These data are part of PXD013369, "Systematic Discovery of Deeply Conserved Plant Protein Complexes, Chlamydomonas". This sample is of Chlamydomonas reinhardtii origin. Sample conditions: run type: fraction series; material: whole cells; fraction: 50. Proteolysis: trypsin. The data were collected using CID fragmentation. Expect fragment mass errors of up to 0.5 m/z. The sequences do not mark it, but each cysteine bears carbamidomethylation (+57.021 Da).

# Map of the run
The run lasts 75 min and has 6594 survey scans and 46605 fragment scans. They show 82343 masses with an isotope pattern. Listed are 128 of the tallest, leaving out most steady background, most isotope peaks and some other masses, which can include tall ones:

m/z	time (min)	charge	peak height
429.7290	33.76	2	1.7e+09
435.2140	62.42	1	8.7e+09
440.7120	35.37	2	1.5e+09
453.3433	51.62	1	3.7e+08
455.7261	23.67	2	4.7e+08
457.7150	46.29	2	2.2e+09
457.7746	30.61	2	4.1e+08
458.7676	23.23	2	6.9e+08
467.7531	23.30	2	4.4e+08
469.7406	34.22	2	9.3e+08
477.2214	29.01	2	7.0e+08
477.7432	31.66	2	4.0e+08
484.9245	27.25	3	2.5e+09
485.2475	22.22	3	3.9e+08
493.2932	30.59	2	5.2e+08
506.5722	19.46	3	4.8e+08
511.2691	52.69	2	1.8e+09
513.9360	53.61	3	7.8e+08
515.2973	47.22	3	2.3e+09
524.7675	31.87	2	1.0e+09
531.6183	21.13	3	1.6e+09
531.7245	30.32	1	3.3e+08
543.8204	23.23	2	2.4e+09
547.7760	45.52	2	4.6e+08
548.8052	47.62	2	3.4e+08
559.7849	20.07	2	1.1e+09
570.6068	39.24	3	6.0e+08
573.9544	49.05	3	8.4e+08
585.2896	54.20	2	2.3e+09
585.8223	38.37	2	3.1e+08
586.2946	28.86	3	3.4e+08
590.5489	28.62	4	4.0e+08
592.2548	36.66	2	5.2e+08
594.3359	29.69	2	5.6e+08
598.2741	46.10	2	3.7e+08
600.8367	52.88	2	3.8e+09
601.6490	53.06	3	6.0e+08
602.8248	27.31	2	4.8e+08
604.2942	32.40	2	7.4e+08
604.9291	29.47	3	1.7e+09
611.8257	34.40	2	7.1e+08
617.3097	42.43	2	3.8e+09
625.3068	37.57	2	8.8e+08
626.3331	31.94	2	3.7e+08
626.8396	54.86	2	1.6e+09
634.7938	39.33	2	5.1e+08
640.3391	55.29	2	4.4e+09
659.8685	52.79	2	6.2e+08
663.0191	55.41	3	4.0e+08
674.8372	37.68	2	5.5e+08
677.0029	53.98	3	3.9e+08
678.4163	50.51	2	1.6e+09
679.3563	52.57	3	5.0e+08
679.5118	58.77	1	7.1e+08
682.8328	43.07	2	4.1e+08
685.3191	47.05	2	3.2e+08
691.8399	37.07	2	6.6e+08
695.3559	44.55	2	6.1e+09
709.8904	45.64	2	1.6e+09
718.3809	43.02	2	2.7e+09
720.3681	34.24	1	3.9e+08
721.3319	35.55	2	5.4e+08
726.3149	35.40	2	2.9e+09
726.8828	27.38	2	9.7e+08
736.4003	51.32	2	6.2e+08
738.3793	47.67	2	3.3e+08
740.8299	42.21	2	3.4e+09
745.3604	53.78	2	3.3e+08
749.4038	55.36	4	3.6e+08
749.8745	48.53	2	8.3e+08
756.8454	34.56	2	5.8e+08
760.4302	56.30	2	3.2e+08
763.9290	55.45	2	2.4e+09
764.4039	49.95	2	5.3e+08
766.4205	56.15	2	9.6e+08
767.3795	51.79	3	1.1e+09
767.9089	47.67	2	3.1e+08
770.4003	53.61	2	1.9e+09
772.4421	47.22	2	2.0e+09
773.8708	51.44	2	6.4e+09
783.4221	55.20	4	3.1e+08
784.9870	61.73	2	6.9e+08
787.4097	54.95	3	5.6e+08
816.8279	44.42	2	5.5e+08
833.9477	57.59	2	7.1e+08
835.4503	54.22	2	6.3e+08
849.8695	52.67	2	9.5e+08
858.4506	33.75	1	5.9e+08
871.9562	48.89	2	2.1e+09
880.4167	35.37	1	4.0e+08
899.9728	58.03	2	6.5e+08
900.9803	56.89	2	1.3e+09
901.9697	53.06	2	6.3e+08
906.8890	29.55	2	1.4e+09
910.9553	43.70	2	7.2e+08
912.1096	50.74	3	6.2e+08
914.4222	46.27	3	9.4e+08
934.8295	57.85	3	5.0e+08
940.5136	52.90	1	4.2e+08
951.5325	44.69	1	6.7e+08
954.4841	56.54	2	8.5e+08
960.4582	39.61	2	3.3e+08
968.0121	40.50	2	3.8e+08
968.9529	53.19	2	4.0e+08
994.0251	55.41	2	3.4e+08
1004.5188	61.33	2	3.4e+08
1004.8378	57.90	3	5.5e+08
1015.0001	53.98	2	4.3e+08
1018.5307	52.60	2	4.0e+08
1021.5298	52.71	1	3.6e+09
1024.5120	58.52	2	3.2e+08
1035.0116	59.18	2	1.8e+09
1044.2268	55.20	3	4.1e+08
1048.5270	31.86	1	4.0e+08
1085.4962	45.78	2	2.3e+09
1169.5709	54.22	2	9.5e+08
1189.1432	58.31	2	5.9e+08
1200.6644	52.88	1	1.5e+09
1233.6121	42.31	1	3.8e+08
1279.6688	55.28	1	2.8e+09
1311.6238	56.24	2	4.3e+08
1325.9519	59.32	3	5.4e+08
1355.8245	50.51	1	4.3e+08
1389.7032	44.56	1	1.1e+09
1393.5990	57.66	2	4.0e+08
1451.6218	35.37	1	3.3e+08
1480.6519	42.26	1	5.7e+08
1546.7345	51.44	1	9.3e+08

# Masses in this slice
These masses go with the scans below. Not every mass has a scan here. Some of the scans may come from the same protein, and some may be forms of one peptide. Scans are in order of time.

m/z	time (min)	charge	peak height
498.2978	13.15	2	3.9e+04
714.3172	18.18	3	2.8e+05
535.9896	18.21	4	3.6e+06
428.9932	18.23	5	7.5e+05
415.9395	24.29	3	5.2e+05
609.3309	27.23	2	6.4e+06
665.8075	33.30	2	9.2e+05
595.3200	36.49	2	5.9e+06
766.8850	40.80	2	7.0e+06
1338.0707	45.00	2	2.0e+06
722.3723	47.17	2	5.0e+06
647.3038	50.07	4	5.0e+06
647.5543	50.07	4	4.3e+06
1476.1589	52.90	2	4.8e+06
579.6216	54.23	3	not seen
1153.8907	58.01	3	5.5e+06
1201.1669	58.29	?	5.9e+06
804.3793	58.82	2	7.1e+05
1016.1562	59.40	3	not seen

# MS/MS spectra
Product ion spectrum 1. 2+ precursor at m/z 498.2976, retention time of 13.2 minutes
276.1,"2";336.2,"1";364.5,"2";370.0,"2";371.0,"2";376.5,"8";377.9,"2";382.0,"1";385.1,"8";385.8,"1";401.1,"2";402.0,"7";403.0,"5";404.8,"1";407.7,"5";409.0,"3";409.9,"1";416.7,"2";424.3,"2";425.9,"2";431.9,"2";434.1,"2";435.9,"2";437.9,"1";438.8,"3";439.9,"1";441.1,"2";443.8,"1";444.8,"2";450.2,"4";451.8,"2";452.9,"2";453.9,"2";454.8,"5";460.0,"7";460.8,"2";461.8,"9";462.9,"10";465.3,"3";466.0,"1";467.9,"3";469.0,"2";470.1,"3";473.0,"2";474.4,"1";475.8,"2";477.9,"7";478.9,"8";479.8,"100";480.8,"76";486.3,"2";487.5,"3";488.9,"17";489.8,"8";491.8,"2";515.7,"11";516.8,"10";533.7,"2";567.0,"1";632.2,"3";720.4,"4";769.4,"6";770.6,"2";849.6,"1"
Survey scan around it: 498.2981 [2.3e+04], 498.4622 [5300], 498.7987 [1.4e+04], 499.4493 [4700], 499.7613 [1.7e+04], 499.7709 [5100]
Likeliest peptide: LIHKVEEK [very likely]
Protein: methylenetetrahydrofolate reductase (NADH) (CHLRE_10g433600v5, A0A2K3DA10)
Fragment annotation:
  276.1 y(2)+
  632.2 y(5)+
  720.4 b(6)+
  769.4 y(6)+

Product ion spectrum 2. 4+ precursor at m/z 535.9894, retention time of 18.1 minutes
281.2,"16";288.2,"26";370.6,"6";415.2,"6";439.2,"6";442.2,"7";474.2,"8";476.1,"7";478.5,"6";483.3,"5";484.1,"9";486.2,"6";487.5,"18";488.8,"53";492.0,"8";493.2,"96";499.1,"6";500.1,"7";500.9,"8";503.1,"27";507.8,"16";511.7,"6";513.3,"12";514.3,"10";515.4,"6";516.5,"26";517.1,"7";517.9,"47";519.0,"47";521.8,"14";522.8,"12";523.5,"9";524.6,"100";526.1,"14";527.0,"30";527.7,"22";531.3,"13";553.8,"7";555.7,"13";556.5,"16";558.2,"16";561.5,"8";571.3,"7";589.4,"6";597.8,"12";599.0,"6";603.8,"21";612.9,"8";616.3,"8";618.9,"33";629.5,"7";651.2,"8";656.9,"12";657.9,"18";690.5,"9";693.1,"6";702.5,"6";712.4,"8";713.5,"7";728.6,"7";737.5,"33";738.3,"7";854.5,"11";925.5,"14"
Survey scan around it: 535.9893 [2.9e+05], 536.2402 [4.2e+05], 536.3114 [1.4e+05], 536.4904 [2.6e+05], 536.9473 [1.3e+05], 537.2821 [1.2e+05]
Likeliest peptide: GDCHTQQGFHYAAHGGELR [near certain]
Protein: Gfo/Idh/MocA-like oxidoreductase N-terminal domain-containing protein (CHLRE_07g342750v5, A0A2K3DKJ3)
Fragment annotation:
  288.2 y(2)+
  474.2 y(4)+
  487.5 y(9)++
  513.3 y(5)-H2O+
  516.5 b(9)++
  524.6 y(14)+++
  531.3 y(5)+
  555.7 y(10)++
  558.2 y(15)+++
  571.3 b(5)+
  603.8 y(16)+++
  618.9 b(17)+++
  629.5 y(11)++
  737.5 b(13)++

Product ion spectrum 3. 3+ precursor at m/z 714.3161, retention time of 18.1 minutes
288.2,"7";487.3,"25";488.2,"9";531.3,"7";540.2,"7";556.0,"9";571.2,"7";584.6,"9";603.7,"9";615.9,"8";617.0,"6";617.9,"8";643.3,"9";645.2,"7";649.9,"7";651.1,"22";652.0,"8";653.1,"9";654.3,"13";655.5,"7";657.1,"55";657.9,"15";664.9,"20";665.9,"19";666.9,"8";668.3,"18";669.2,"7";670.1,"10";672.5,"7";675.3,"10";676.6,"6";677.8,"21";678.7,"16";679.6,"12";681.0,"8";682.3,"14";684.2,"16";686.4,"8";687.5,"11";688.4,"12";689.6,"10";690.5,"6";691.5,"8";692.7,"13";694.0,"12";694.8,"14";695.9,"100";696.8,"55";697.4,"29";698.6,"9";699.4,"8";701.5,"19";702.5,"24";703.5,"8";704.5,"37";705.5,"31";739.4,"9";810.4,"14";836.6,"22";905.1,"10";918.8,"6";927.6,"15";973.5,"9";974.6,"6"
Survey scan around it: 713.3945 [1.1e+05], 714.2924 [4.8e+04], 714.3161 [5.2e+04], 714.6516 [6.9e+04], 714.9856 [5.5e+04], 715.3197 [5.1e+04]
Same neutral mass as scan 2, at another charge and at about the same time. The peaks in common include that scan's b(5)+, y(2)+, y(5)+, y(9)++ and y(10)++.
Likeliest peptide: GDCHTQQGFHYAAHGGELR [near certain]
Protein: Gfo/Idh/MocA-like oxidoreductase N-terminal domain-containing protein (CHLRE_07g342750v5, A0A2K3DKJ3)
Fragment annotation:
  288.2 y(2)+
  487.3 y(9)++
  531.3 y(5)+
  556.0 y(10)++
  571.2 b(5)+
  584.6 b(10)++
  668.3 y(6)+
  669.2 y(6)+ iso1
  682.3 b(6)-NH3+
  699.4 b(6)+
  739.4 y(7)+
  810.4 y(8)+
  836.6 y(15)++
  905.1 y(16)++
  927.6 b(17)++
  973.5 y(9)+
  974.6 y(9)+ iso1

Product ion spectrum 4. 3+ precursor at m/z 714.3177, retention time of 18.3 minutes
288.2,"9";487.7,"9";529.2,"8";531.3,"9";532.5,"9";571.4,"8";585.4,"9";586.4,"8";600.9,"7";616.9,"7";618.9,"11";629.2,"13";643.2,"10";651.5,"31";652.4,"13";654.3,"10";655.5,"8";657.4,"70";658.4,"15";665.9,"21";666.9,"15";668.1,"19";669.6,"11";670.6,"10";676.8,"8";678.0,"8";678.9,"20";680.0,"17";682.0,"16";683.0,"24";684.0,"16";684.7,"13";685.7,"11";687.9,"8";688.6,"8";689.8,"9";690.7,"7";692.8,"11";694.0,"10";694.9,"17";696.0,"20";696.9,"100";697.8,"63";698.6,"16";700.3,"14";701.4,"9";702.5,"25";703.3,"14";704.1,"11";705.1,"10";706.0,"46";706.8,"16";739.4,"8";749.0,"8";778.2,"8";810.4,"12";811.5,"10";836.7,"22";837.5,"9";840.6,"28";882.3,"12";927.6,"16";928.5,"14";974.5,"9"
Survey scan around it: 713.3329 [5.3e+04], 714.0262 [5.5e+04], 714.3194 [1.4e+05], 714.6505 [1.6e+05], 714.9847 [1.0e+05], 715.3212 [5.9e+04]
The same neutral mass as scan 2, at another charge and at about the same time. Shared peaks include scan 2's b(5)+, y(2)+, y(5)+ and y(11)++.
Likeliest peptide: GDCHTQQGFHYAAHGGELR [near certain]
Protein: Gfo/Idh/MocA-like oxidoreductase N-terminal domain-containing protein (CHLRE_07g342750v5, A0A2K3DKJ3)
Fragment annotation:
  288.2 y(2)+
  531.3 y(5)+
  571.4 b(5)+
  629.2 y(11)++
  739.4 y(7)+
  810.4 y(8)+
  836.7 y(15)++
  927.6 b(17)++

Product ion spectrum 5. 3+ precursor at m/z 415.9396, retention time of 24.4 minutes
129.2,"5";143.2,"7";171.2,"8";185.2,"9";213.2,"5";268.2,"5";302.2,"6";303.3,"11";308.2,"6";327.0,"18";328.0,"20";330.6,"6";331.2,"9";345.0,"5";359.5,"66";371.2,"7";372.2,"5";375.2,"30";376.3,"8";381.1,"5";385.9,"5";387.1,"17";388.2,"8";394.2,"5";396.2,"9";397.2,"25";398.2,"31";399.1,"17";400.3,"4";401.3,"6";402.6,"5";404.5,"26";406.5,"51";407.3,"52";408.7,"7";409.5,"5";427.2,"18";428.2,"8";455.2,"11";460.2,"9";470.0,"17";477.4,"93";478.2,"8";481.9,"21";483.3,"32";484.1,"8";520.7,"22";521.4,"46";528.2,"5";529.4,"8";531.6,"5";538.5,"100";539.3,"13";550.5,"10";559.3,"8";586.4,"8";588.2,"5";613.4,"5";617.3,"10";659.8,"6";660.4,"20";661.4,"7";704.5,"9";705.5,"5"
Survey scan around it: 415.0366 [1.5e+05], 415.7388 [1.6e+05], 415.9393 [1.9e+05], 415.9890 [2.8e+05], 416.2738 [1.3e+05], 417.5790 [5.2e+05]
Likeliest peptide: GLHVLLAKPAVK [near certain]
Protein: Gfo/Idh/MocA-like oxidoreductase N-terminal domain-containing protein (CHLRE_07g342750v5, A0A2K3DKJ3)
Fragment annotation:
  171.2 b(2)+
  308.2 b(3)+
  359.5 y(10)+++
  396.2 y(4)-H2O+
  397.2 y(4)-NH3+ or y(11)+++
  407.3 b(4)+
  470.0 y(9)++
  538.5 y(10)++
  550.5 b(11)++
  613.4 y(6)+
  704.5 b(7)+
  705.5 b(7)+ iso1

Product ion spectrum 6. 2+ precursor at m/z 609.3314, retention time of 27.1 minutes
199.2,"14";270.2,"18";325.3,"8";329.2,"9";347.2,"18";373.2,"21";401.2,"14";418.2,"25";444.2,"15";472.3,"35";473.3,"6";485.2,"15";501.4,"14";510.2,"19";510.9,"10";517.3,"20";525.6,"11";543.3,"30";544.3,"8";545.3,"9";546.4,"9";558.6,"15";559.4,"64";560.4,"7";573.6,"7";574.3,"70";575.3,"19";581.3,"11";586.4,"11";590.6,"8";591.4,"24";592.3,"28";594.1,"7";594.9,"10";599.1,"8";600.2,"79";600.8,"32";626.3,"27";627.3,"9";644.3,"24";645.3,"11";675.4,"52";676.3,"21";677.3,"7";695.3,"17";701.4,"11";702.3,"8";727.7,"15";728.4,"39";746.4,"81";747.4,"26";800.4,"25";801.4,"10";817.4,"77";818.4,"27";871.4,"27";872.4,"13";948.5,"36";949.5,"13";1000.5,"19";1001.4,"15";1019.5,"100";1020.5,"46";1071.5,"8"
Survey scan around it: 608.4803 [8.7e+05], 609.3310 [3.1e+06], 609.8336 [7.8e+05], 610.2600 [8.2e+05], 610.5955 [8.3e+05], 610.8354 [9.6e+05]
Likeliest peptide: VVAMAATGVAEAK [near certain]
Protein: Gfo/Idh/MocA-like oxidoreductase N-terminal domain-containing protein (CHLRE_07g342750v5, A0A2K3DKJ3)
Fragment annotation:
  199.2 b(2)+
  270.2 b(3)+
  329.2 y(3)-H2O+ or y(7)-H2O++
  347.2 y(3)+
  373.2 a(4)+
  401.2 b(4)+
  418.2 y(4)+
  444.2 a(5)+
  472.3 b(5)+
  473.3 b(5)+ iso1
  517.3 y(5)+
  543.3 b(6)+
  544.3 b(6)+ iso1
  574.3 y(6)+
  575.3 y(6)+ iso1
  600.2 precursor-H2O++
  626.3 b(7)-H2O+
  627.3 b(7)-H2O+ iso1
  644.3 b(7)+
  645.3 b(7)+ iso1
  675.4 y(7)+
  676.3 y(7)+ iso1
  701.4 b(8)+
  746.4 y(8)+
  747.4 y(8)+ iso1
  800.4 b(9)+
  801.4 b(9)+ iso1
  817.4 y(9)+
  818.4 y(9)+ iso1
  871.4 b(10)+
  872.4 b(10)+ iso1
  948.5 y(10)+
  949.5 y(10)+ iso1
  1000.5 b(11)+
  1001.4 b(11)+ iso1
  1019.5 y(11)+
  1020.5 y(11)+ iso1
  1071.5 b(12)+

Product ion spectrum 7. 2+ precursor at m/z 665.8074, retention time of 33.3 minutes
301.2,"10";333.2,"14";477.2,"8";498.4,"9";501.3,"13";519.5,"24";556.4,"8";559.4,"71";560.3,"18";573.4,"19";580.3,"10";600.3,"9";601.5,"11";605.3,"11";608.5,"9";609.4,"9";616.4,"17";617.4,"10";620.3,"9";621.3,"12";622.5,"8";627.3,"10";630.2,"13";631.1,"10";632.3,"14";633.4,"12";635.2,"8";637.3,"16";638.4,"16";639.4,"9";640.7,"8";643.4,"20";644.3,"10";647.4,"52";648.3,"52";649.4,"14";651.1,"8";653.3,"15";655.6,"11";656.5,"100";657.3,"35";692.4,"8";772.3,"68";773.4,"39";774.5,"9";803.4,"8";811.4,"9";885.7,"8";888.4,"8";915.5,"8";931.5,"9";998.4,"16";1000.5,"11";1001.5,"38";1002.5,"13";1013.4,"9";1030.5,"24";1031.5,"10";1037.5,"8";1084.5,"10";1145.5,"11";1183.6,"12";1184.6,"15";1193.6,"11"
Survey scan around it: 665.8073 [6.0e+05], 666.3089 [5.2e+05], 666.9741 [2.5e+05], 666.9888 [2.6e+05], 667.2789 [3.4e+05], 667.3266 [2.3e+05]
Likeliest peptide: HYDLQDPEWK [near certain]
Protein: Nucleolar GTP-binding protein 1 (CHLRE_10g459500v5, A0A2K3DBT0)
Fragment annotation:
  301.2 b(2)+
  333.2 y(2)+
  501.3 a(4)+
  559.4 y(4)+
  560.3 y(4)+ iso1
  656.5 precursor-H2O++
  772.3 b(6)+
  773.4 b(6)+ iso1
  915.5 y(7)+
  998.4 b(8)+
  1013.4 y(8)-NH3+
  1030.5 y(8)+
  1031.5 y(8)+ iso1
  1184.6 b(9)+
  1193.6 y(9)+

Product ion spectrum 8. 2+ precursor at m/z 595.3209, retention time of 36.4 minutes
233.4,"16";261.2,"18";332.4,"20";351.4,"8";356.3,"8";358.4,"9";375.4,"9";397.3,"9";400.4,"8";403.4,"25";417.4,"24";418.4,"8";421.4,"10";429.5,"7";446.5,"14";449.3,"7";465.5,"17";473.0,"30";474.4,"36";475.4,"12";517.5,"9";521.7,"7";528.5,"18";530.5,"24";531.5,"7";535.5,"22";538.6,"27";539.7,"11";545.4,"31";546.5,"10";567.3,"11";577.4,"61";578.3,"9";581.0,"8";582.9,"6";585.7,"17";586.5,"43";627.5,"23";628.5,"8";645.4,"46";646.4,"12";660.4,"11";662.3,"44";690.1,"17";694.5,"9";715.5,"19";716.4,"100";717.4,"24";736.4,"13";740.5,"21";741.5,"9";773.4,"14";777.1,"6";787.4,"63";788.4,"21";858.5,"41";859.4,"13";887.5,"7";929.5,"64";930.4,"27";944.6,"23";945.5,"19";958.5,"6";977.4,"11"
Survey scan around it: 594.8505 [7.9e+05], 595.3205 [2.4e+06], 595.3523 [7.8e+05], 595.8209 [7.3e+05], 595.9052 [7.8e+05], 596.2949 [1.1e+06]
Likeliest peptide: FLAAAADINAGR [near certain]
Protein: Gfo/Idh/MocA-like oxidoreductase N-terminal domain-containing protein (CHLRE_07g342750v5, A0A2K3DKJ3)
Fragment annotation:
  233.4 a(2)+
  261.2 b(2)+
  332.4 b(3)+
  375.4 a(4)+
  403.4 b(4)+
  417.4 y(4)+
  418.4 y(4)+ iso1
  446.5 a(5)+
  465.5 y(10)++
  474.4 b(5)+
  475.4 b(5)+ iso1
  530.5 y(5)+
  531.5 y(5)+ iso1
  545.4 b(6)+
  546.5 b(6)+ iso1
  586.5 precursor-H2O++
  627.5 y(6)-H2O+
  645.4 y(6)+
  646.4 y(6)+ iso1
  660.4 b(7)+
  716.4 y(7)+
  717.4 y(7)+ iso1
  773.4 b(8)+
  787.4 y(8)+
  788.4 y(8)+ iso1
  858.5 y(9)+
  859.4 y(9)+ iso1
  887.5 b(9)+
  929.5 y(10)+
  930.4 y(10)+ iso1
  958.5 b(10)+

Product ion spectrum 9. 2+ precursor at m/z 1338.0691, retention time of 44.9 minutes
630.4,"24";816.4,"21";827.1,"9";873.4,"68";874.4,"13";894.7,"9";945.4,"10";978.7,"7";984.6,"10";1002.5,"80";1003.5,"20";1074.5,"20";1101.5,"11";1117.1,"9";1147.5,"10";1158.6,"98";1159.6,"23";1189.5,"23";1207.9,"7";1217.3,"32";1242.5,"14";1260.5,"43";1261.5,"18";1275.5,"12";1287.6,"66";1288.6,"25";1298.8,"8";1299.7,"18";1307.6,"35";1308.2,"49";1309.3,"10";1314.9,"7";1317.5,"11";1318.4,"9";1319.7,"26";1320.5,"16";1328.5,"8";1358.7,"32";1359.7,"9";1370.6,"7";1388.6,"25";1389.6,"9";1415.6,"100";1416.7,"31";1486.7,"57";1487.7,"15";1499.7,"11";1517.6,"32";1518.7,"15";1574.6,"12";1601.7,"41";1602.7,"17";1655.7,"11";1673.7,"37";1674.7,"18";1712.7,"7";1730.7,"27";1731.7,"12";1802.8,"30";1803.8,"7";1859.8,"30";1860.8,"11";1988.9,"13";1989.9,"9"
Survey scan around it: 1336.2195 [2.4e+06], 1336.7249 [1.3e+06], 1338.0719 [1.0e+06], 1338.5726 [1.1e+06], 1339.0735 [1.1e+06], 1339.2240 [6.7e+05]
Likeliest peptide: IEWEEEEEDAGAEGVEGGEGGAAAAGR [near certain]
Protein: Gfo/Idh/MocA-like oxidoreductase N-terminal domain-containing protein (CHLRE_07g342750v5, A0A2K3DKJ3)
Fragment annotation:
  630.4 y(8)+
  816.4 b(6)+ or y(10)+
  873.4 y(11)+
  874.4 y(11)+ iso1
  945.4 b(7)+
  984.6 y(12)-H2O+
  1002.5 y(12)+
  1003.5 y(12)+ iso1
  1074.5 b(8)+
  1101.5 y(13)+
  1158.6 y(14)+
  1159.6 y(14)+ iso1
  1189.5 b(9)+
  1207.9 y(25)-H2O++
  1217.3 y(25)++
  1242.5 b(10)-H2O+
  1260.5 b(10)+
  1261.5 b(10)+ iso1
  1287.6 y(15)+
  1288.6 y(15)+ iso1
  1317.5 b(11)+
  1318.4 b(11)+ iso1
  1358.7 y(16)+
  1359.7 y(16)+ iso1
  1370.6 b(12)-H2O+
  1388.6 b(12)+
  1389.6 b(12)+ iso1
  1415.6 y(17)+
  1416.7 y(17)+ iso1
  1486.7 y(18)+
  1487.7 y(18)+ iso1
  1499.7 b(13)-H2O+
  1517.6 b(13)+
  1518.7 b(13)+ iso1
  1574.6 b(14)+
  1601.7 y(19)+
  1602.7 y(19)+ iso1
  1655.7 b(15)-H2O+
  1673.7 b(15)+
  1674.7 b(15)+ iso1
  1712.7 y(20)-H2O+
  1730.7 y(20)+
  1731.7 y(20)+ iso1
  1802.8 b(16)+
  1803.8 b(16)+ iso1
  1859.8 y(21)+
  1860.8 y(21)+ iso1
  1988.9 y(22)+
  1989.9 y(22)+ iso1

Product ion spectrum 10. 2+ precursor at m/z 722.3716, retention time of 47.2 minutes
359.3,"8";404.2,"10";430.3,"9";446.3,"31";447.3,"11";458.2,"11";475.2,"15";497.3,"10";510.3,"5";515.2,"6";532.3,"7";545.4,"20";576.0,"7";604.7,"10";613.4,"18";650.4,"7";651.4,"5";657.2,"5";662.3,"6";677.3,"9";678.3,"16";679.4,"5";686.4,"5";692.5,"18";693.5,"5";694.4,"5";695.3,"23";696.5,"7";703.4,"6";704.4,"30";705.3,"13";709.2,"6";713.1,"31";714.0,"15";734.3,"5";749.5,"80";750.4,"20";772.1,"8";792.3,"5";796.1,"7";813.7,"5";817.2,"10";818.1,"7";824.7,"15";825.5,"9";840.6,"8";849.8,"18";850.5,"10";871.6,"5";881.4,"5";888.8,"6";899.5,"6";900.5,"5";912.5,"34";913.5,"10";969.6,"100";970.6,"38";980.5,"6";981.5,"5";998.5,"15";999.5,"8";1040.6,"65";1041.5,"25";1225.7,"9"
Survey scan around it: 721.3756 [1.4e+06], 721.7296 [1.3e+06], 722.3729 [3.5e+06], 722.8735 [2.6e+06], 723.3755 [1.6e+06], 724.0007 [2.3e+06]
Likeliest peptide: FAGQAGYGFVSIAR [near certain]
Protein: Gfo/Idh/MocA-like oxidoreductase N-terminal domain-containing protein (CHLRE_07g342750v5, A0A2K3DKJ3)
Fragment annotation:
  359.3 y(3)+
  404.2 b(4)+
  446.3 y(4)+
  458.2 b(5)-NH3+
  475.2 b(5)+
  515.2 b(6)-NH3+
  532.3 b(6)+
  545.4 y(5)+
  613.4 y(12)++
  677.3 b(7)-H2O+
  678.3 b(7)-NH3+
  679.4 b(7)-NH3+ iso1
  692.5 y(6)+
  693.5 y(6)+ iso1
  695.3 b(7)+
  696.5 b(7)+ iso1
  713.1 precursor-H2O++
  734.3 b(8)-H2O+
  749.5 y(7)+
  750.4 y(7)+ iso1
  881.4 b(9)-H2O+
  899.5 b(9)+
  912.5 y(8)+
  913.5 y(8)+ iso1
  969.6 y(9)+
  970.6 y(9)+ iso1
  980.5 b(10)-H2O+
  998.5 b(10)+
  999.5 b(10)+ iso1
  1040.6 y(10)+
  1041.5 y(10)+ iso1
  1225.7 y(12)+

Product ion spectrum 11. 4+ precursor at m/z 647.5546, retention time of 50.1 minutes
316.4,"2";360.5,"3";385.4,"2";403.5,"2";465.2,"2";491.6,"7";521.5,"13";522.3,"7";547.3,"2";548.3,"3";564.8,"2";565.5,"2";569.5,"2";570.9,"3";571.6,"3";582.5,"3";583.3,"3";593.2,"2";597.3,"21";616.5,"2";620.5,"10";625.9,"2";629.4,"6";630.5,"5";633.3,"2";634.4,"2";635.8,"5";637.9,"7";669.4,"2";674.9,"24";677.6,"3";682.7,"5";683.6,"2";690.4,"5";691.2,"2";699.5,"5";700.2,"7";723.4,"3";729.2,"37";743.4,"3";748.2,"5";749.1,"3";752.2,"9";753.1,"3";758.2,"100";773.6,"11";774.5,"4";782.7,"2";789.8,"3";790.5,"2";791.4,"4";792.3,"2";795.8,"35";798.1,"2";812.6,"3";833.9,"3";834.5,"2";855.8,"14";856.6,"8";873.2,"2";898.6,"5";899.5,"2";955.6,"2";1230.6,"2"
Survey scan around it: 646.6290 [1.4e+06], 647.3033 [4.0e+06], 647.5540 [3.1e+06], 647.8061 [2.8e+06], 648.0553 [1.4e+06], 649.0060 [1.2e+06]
Likeliest peptide: SDISYYLNSHHIDIHNWMAGGR as its M+1 isotope [very likely]
Protein: Gfo/Idh/MocA-like oxidoreductase N-terminal domain-containing protein (CHLRE_07g342750v5, A0A2K3DKJ3)
Fragment annotation:
  521.5 y(9)++
  548.3 b(5)-H2O+
  729.2 b(6)+
  758.2 y(19)+++
  773.6 b(13)++
  791.4 y(7)+
  792.3 y(7)+ iso1
  795.8 y(20)+++
  898.6 b(15)++
  955.6 b(16)++

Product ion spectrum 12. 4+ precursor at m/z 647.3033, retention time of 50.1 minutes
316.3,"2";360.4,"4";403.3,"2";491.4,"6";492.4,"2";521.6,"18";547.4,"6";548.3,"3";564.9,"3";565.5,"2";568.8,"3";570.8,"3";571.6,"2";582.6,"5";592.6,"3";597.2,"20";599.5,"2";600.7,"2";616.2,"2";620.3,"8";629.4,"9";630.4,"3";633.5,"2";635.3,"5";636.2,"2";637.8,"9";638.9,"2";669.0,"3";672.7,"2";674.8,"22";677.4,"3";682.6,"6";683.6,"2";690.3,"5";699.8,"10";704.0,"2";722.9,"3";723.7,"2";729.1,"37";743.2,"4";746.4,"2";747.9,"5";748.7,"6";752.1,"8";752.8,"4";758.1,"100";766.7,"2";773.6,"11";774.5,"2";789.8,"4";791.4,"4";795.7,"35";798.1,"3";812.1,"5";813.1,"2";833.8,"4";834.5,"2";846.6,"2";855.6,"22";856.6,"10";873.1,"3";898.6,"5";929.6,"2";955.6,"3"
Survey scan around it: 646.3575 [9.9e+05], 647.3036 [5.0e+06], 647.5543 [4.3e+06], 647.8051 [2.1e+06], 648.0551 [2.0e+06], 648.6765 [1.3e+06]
Likeliest peptide: SDISYYLNSHHIDIHNWMAGGR [near certain]
Protein: Gfo/Idh/MocA-like oxidoreductase N-terminal domain-containing protein (CHLRE_07g342750v5, A0A2K3DKJ3)
Fragment annotation:
  521.6 y(9)++
  620.3 y(16)+++
  635.3 y(11)++
  674.8 y(17)+++
  677.4 y(6)+
  704.0 y(12)++
  729.1 y(18)+++ or b(6)+
  758.1 y(19)+++
  773.6 b(13)++
  791.4 y(7)+
  795.7 y(20)+++
  873.1 y(15)++
  898.6 b(15)++
  929.6 y(16)++
  955.6 b(16)++

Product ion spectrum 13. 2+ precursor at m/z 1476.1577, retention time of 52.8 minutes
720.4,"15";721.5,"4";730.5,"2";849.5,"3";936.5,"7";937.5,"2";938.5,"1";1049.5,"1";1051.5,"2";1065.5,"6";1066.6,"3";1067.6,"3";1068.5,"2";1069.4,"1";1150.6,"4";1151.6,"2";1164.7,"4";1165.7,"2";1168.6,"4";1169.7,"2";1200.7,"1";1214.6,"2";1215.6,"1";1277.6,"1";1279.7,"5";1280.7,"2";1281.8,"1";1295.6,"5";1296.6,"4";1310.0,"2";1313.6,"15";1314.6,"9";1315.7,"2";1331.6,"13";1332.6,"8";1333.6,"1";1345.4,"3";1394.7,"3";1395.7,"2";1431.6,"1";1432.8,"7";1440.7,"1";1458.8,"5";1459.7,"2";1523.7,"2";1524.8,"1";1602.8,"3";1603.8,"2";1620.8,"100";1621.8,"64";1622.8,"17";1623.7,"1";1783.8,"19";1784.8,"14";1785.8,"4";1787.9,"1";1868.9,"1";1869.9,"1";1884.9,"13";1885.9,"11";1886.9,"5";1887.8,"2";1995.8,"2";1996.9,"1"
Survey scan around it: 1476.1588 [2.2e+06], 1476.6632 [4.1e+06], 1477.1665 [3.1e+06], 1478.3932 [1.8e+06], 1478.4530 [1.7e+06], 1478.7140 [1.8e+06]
Likeliest peptide: VYAGLDTSMETYPEDDVESEPTAYLR [near certain]
Protein: Gfo/Idh/MocA-like oxidoreductase N-terminal domain-containing protein (CHLRE_07g342750v5, A0A2K3DKJ3)
Fragment annotation:
  720.4 b(7)+ or y(6)+
  849.5 y(7)+
  936.5 y(8)+
  937.5 y(8)+ iso1
  1049.5 b(10)-H2O+
  1065.5 y(9)+
  1066.6 y(9)+ iso1
  1067.6 b(10)+
  1068.5 b(10)+ iso1
  1150.6 b(11)-H2O+
  1151.6 b(11)-H2O+ iso1
  1164.7 y(10)+
  1165.7 y(10)+ iso1
  1168.6 b(11)+
  1169.7 b(11)+ iso1
  1279.7 y(11)+
  1280.7 y(11)+ iso1
  1313.6 b(12)-H2O+
  1314.6 b(12)-H2O+ iso1
  1331.6 b(12)+
  1332.6 b(12)+ iso1
  1345.4 y(24)++
  1394.7 y(12)+
  1395.7 y(12)+ iso1
  1523.7 y(13)+
  1524.8 y(13)+ iso1
  1602.8 y(14)-H2O+
  1620.8 y(14)+
  1621.8 y(14)+ iso1
  1783.8 y(15)+
  1784.8 y(15)+ iso1
  1884.9 y(16)+
  1885.9 y(16)+ iso1
  1886.9 b(17)+
  1887.8 b(17)+ iso1

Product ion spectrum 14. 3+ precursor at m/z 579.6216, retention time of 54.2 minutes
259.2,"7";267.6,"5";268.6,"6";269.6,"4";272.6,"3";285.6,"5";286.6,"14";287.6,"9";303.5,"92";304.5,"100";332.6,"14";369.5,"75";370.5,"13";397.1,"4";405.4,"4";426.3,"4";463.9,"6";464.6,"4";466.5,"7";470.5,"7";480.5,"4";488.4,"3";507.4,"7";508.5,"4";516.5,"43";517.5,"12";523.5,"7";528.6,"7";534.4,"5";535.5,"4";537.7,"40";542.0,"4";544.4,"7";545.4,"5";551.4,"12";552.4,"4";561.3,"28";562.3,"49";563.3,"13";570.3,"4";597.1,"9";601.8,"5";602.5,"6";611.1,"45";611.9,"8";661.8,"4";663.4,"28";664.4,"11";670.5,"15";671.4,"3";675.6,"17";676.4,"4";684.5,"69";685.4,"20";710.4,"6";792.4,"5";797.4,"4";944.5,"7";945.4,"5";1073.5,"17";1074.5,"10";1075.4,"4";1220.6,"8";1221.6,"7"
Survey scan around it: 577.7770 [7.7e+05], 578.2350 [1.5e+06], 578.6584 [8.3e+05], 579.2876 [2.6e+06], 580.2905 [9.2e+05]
Likeliest peptide: KGETFFSFEFFPPR as its M+1 isotope [near certain]
Protein: methylenetetrahydrofolate reductase (NADH) (CHLRE_10g433600v5, A0A2K3DA10)
Fragment annotation:
  369.5 y(3)+
  370.5 y(3)+ iso1
  470.5 y(7)++
  516.5 y(4)+
  517.5 y(4)+ iso1
  537.7 b(9)++
  611.1 b(10)++
  663.4 y(5)+
  664.4 y(5)+ iso1
  675.6 b(11)-H2O++
  684.5 b(11)++
  710.4 b(6)+
  792.4 y(6)+
  797.4 b(7)+
  944.5 b(8)+
  945.4 b(8)+ iso1
  1073.5 b(9)+
  1074.5 b(9)+ iso1
  1220.6 b(10)+
  1221.6 b(10)+ iso1

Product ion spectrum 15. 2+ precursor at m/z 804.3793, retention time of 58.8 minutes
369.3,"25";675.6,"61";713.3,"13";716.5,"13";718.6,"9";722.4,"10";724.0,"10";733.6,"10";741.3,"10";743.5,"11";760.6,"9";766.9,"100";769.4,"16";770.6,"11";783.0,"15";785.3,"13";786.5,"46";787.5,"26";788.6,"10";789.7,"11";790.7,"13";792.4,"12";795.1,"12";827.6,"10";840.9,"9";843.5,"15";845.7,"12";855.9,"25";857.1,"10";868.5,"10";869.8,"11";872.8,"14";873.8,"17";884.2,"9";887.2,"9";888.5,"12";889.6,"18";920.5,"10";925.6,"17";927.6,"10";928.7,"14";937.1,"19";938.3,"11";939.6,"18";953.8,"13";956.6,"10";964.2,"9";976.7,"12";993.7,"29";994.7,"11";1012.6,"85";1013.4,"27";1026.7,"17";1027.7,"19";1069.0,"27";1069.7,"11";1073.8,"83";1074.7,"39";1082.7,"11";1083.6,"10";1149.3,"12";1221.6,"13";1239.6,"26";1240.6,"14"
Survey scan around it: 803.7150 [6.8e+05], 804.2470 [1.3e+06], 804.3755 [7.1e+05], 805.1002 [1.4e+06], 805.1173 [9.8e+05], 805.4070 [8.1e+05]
Likeliest peptide: GETFFSFEFFPPR [very likely]
Protein: methylenetetrahydrofolate reductase (NADH) (CHLRE_10g433600v5, A0A2K3DA10)
Fragment annotation:
  369.3 y(3)+
  792.4 y(6)+
  939.6 y(7)+
  1026.7 y(8)+
  1221.6 b(10)-H2O+
  1239.6 b(10)+
  1240.6 b(10)+ iso1

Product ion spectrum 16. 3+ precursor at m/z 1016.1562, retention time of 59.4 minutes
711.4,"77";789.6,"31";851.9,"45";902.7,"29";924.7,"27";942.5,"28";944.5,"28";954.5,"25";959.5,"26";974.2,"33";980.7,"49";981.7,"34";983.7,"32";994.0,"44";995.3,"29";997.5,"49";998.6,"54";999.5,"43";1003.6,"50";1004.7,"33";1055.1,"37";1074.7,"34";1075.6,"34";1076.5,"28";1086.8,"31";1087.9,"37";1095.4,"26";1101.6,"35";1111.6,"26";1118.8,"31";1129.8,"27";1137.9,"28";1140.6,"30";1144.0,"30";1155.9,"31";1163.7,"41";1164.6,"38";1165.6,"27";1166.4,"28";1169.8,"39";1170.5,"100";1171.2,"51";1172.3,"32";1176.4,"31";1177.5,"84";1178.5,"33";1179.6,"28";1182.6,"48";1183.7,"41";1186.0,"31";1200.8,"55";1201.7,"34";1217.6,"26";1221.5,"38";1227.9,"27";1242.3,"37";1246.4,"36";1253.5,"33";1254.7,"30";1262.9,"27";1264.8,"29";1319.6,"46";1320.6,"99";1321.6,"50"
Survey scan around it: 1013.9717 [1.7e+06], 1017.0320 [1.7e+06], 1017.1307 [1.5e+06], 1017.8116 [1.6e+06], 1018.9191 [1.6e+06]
Likeliest peptide: MVAYGPVFCDITWGAGGSTADVTLDIATR as its M+2 isotope [likely]
Protein: methylenetetrahydrofolate reductase (NADH) (CHLRE_10g433600v5, A0A2K3DA10), if the peptide is right
Fragment annotation:
  789.6 y(7)+
  1003.6 y(9)+
  1004.7 y(9)+ iso1
  1074.7 y(10)+
  1140.6 b(10)+
  1253.5 b(11)+
  1254.7 b(11)+ iso1
  1319.6 y(13)+

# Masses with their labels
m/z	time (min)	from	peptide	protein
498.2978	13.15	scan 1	LIHKVEEK	methylenetetrahydrofolate reductase (NADH) (A0A2K3DA10)
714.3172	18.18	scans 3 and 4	GDCHTQQGFHYAAHGGELR	Gfo/Idh/MocA-like oxidoreductase N-terminal domain-containing protein (A0A2K3DKJ3)
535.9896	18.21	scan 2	GDCHTQQGFHYAAHGGELR	Gfo/Idh/MocA-like oxidoreductase N-terminal domain-containing protein (A0A2K3DKJ3)
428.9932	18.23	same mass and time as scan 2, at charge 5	GDCHTQQGFHYAAHGGELR	Gfo/Idh/MocA-like oxidoreductase N-terminal domain-containing protein (A0A2K3DKJ3)
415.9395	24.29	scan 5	GLHVLLAKPAVK	Gfo/Idh/MocA-like oxidoreductase N-terminal domain-containing protein (A0A2K3DKJ3)
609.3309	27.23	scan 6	VVAMAATGVAEAK	Gfo/Idh/MocA-like oxidoreductase N-terminal domain-containing protein (A0A2K3DKJ3)
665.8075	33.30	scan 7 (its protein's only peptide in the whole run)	HYDLQDPEWK	Nucleolar GTP-binding protein 1 (A0A2K3DBT0) (rests on one peptide)
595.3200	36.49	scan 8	FLAAAADINAGR	Gfo/Idh/MocA-like oxidoreductase N-terminal domain-containing protein (A0A2K3DKJ3)
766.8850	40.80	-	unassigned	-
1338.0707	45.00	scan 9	IEWEEEEEDAGAEGVEGGEGGAAAAGR	Gfo/Idh/MocA-like oxidoreductase N-terminal domain-containing protein (A0A2K3DKJ3)
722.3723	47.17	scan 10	FAGQAGYGFVSIAR	Gfo/Idh/MocA-like oxidoreductase N-terminal domain-containing protein (A0A2K3DKJ3)
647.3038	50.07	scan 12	SDISYYLNSHHIDIHNWMAGGR	Gfo/Idh/MocA-like oxidoreductase N-terminal domain-containing protein (A0A2K3DKJ3)
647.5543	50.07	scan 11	SDISYYLNSHHIDIHNWMAGGR as its M+1 isotope	Gfo/Idh/MocA-like oxidoreductase N-terminal domain-containing protein (A0A2K3DKJ3)
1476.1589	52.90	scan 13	VYAGLDTSMETYPEDDVESEPTAYLR	Gfo/Idh/MocA-like oxidoreductase N-terminal domain-containing protein (A0A2K3DKJ3)
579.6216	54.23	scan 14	KGETFFSFEFFPPR as its M+1 isotope	methylenetetrahydrofolate reductase (NADH) (A0A2K3DA10)
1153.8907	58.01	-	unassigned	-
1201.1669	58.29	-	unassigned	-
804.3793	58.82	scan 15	GETFFSFEFFPPR	methylenetetrahydrofolate reductase (NADH) (A0A2K3DA10)
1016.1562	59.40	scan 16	MVAYGPVFCDITWGAGGSTADVTLDIATR as its M+2 isotope (uncertain)	methylenetetrahydrofolate reductase (NADH) (A0A2K3DA10), if the peptide is right

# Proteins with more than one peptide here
- Scans 1, 14 and 15: 3 peptides of methylenetetrahydrofolate reductase (NADH) (CHLRE_10g433600v5, A0A2K3DA10). These scans cover residues 3-10 and 13-26 of its 600 residues. Scan 16 may belong here too.
- Scans 2, 3, 4, 5, 6, 8, 9, 10, 11, 12 and 13: 8 peptides of Gfo/Idh/MocA-like oxidoreductase N-terminal domain-containing protein (CHLRE_07g342750v5, A0A2K3DKJ3). These scans cover residues 74-99, 130-141, 210-231, 237-249, 300-318, 367-392 and 433-459 of its 471 residues.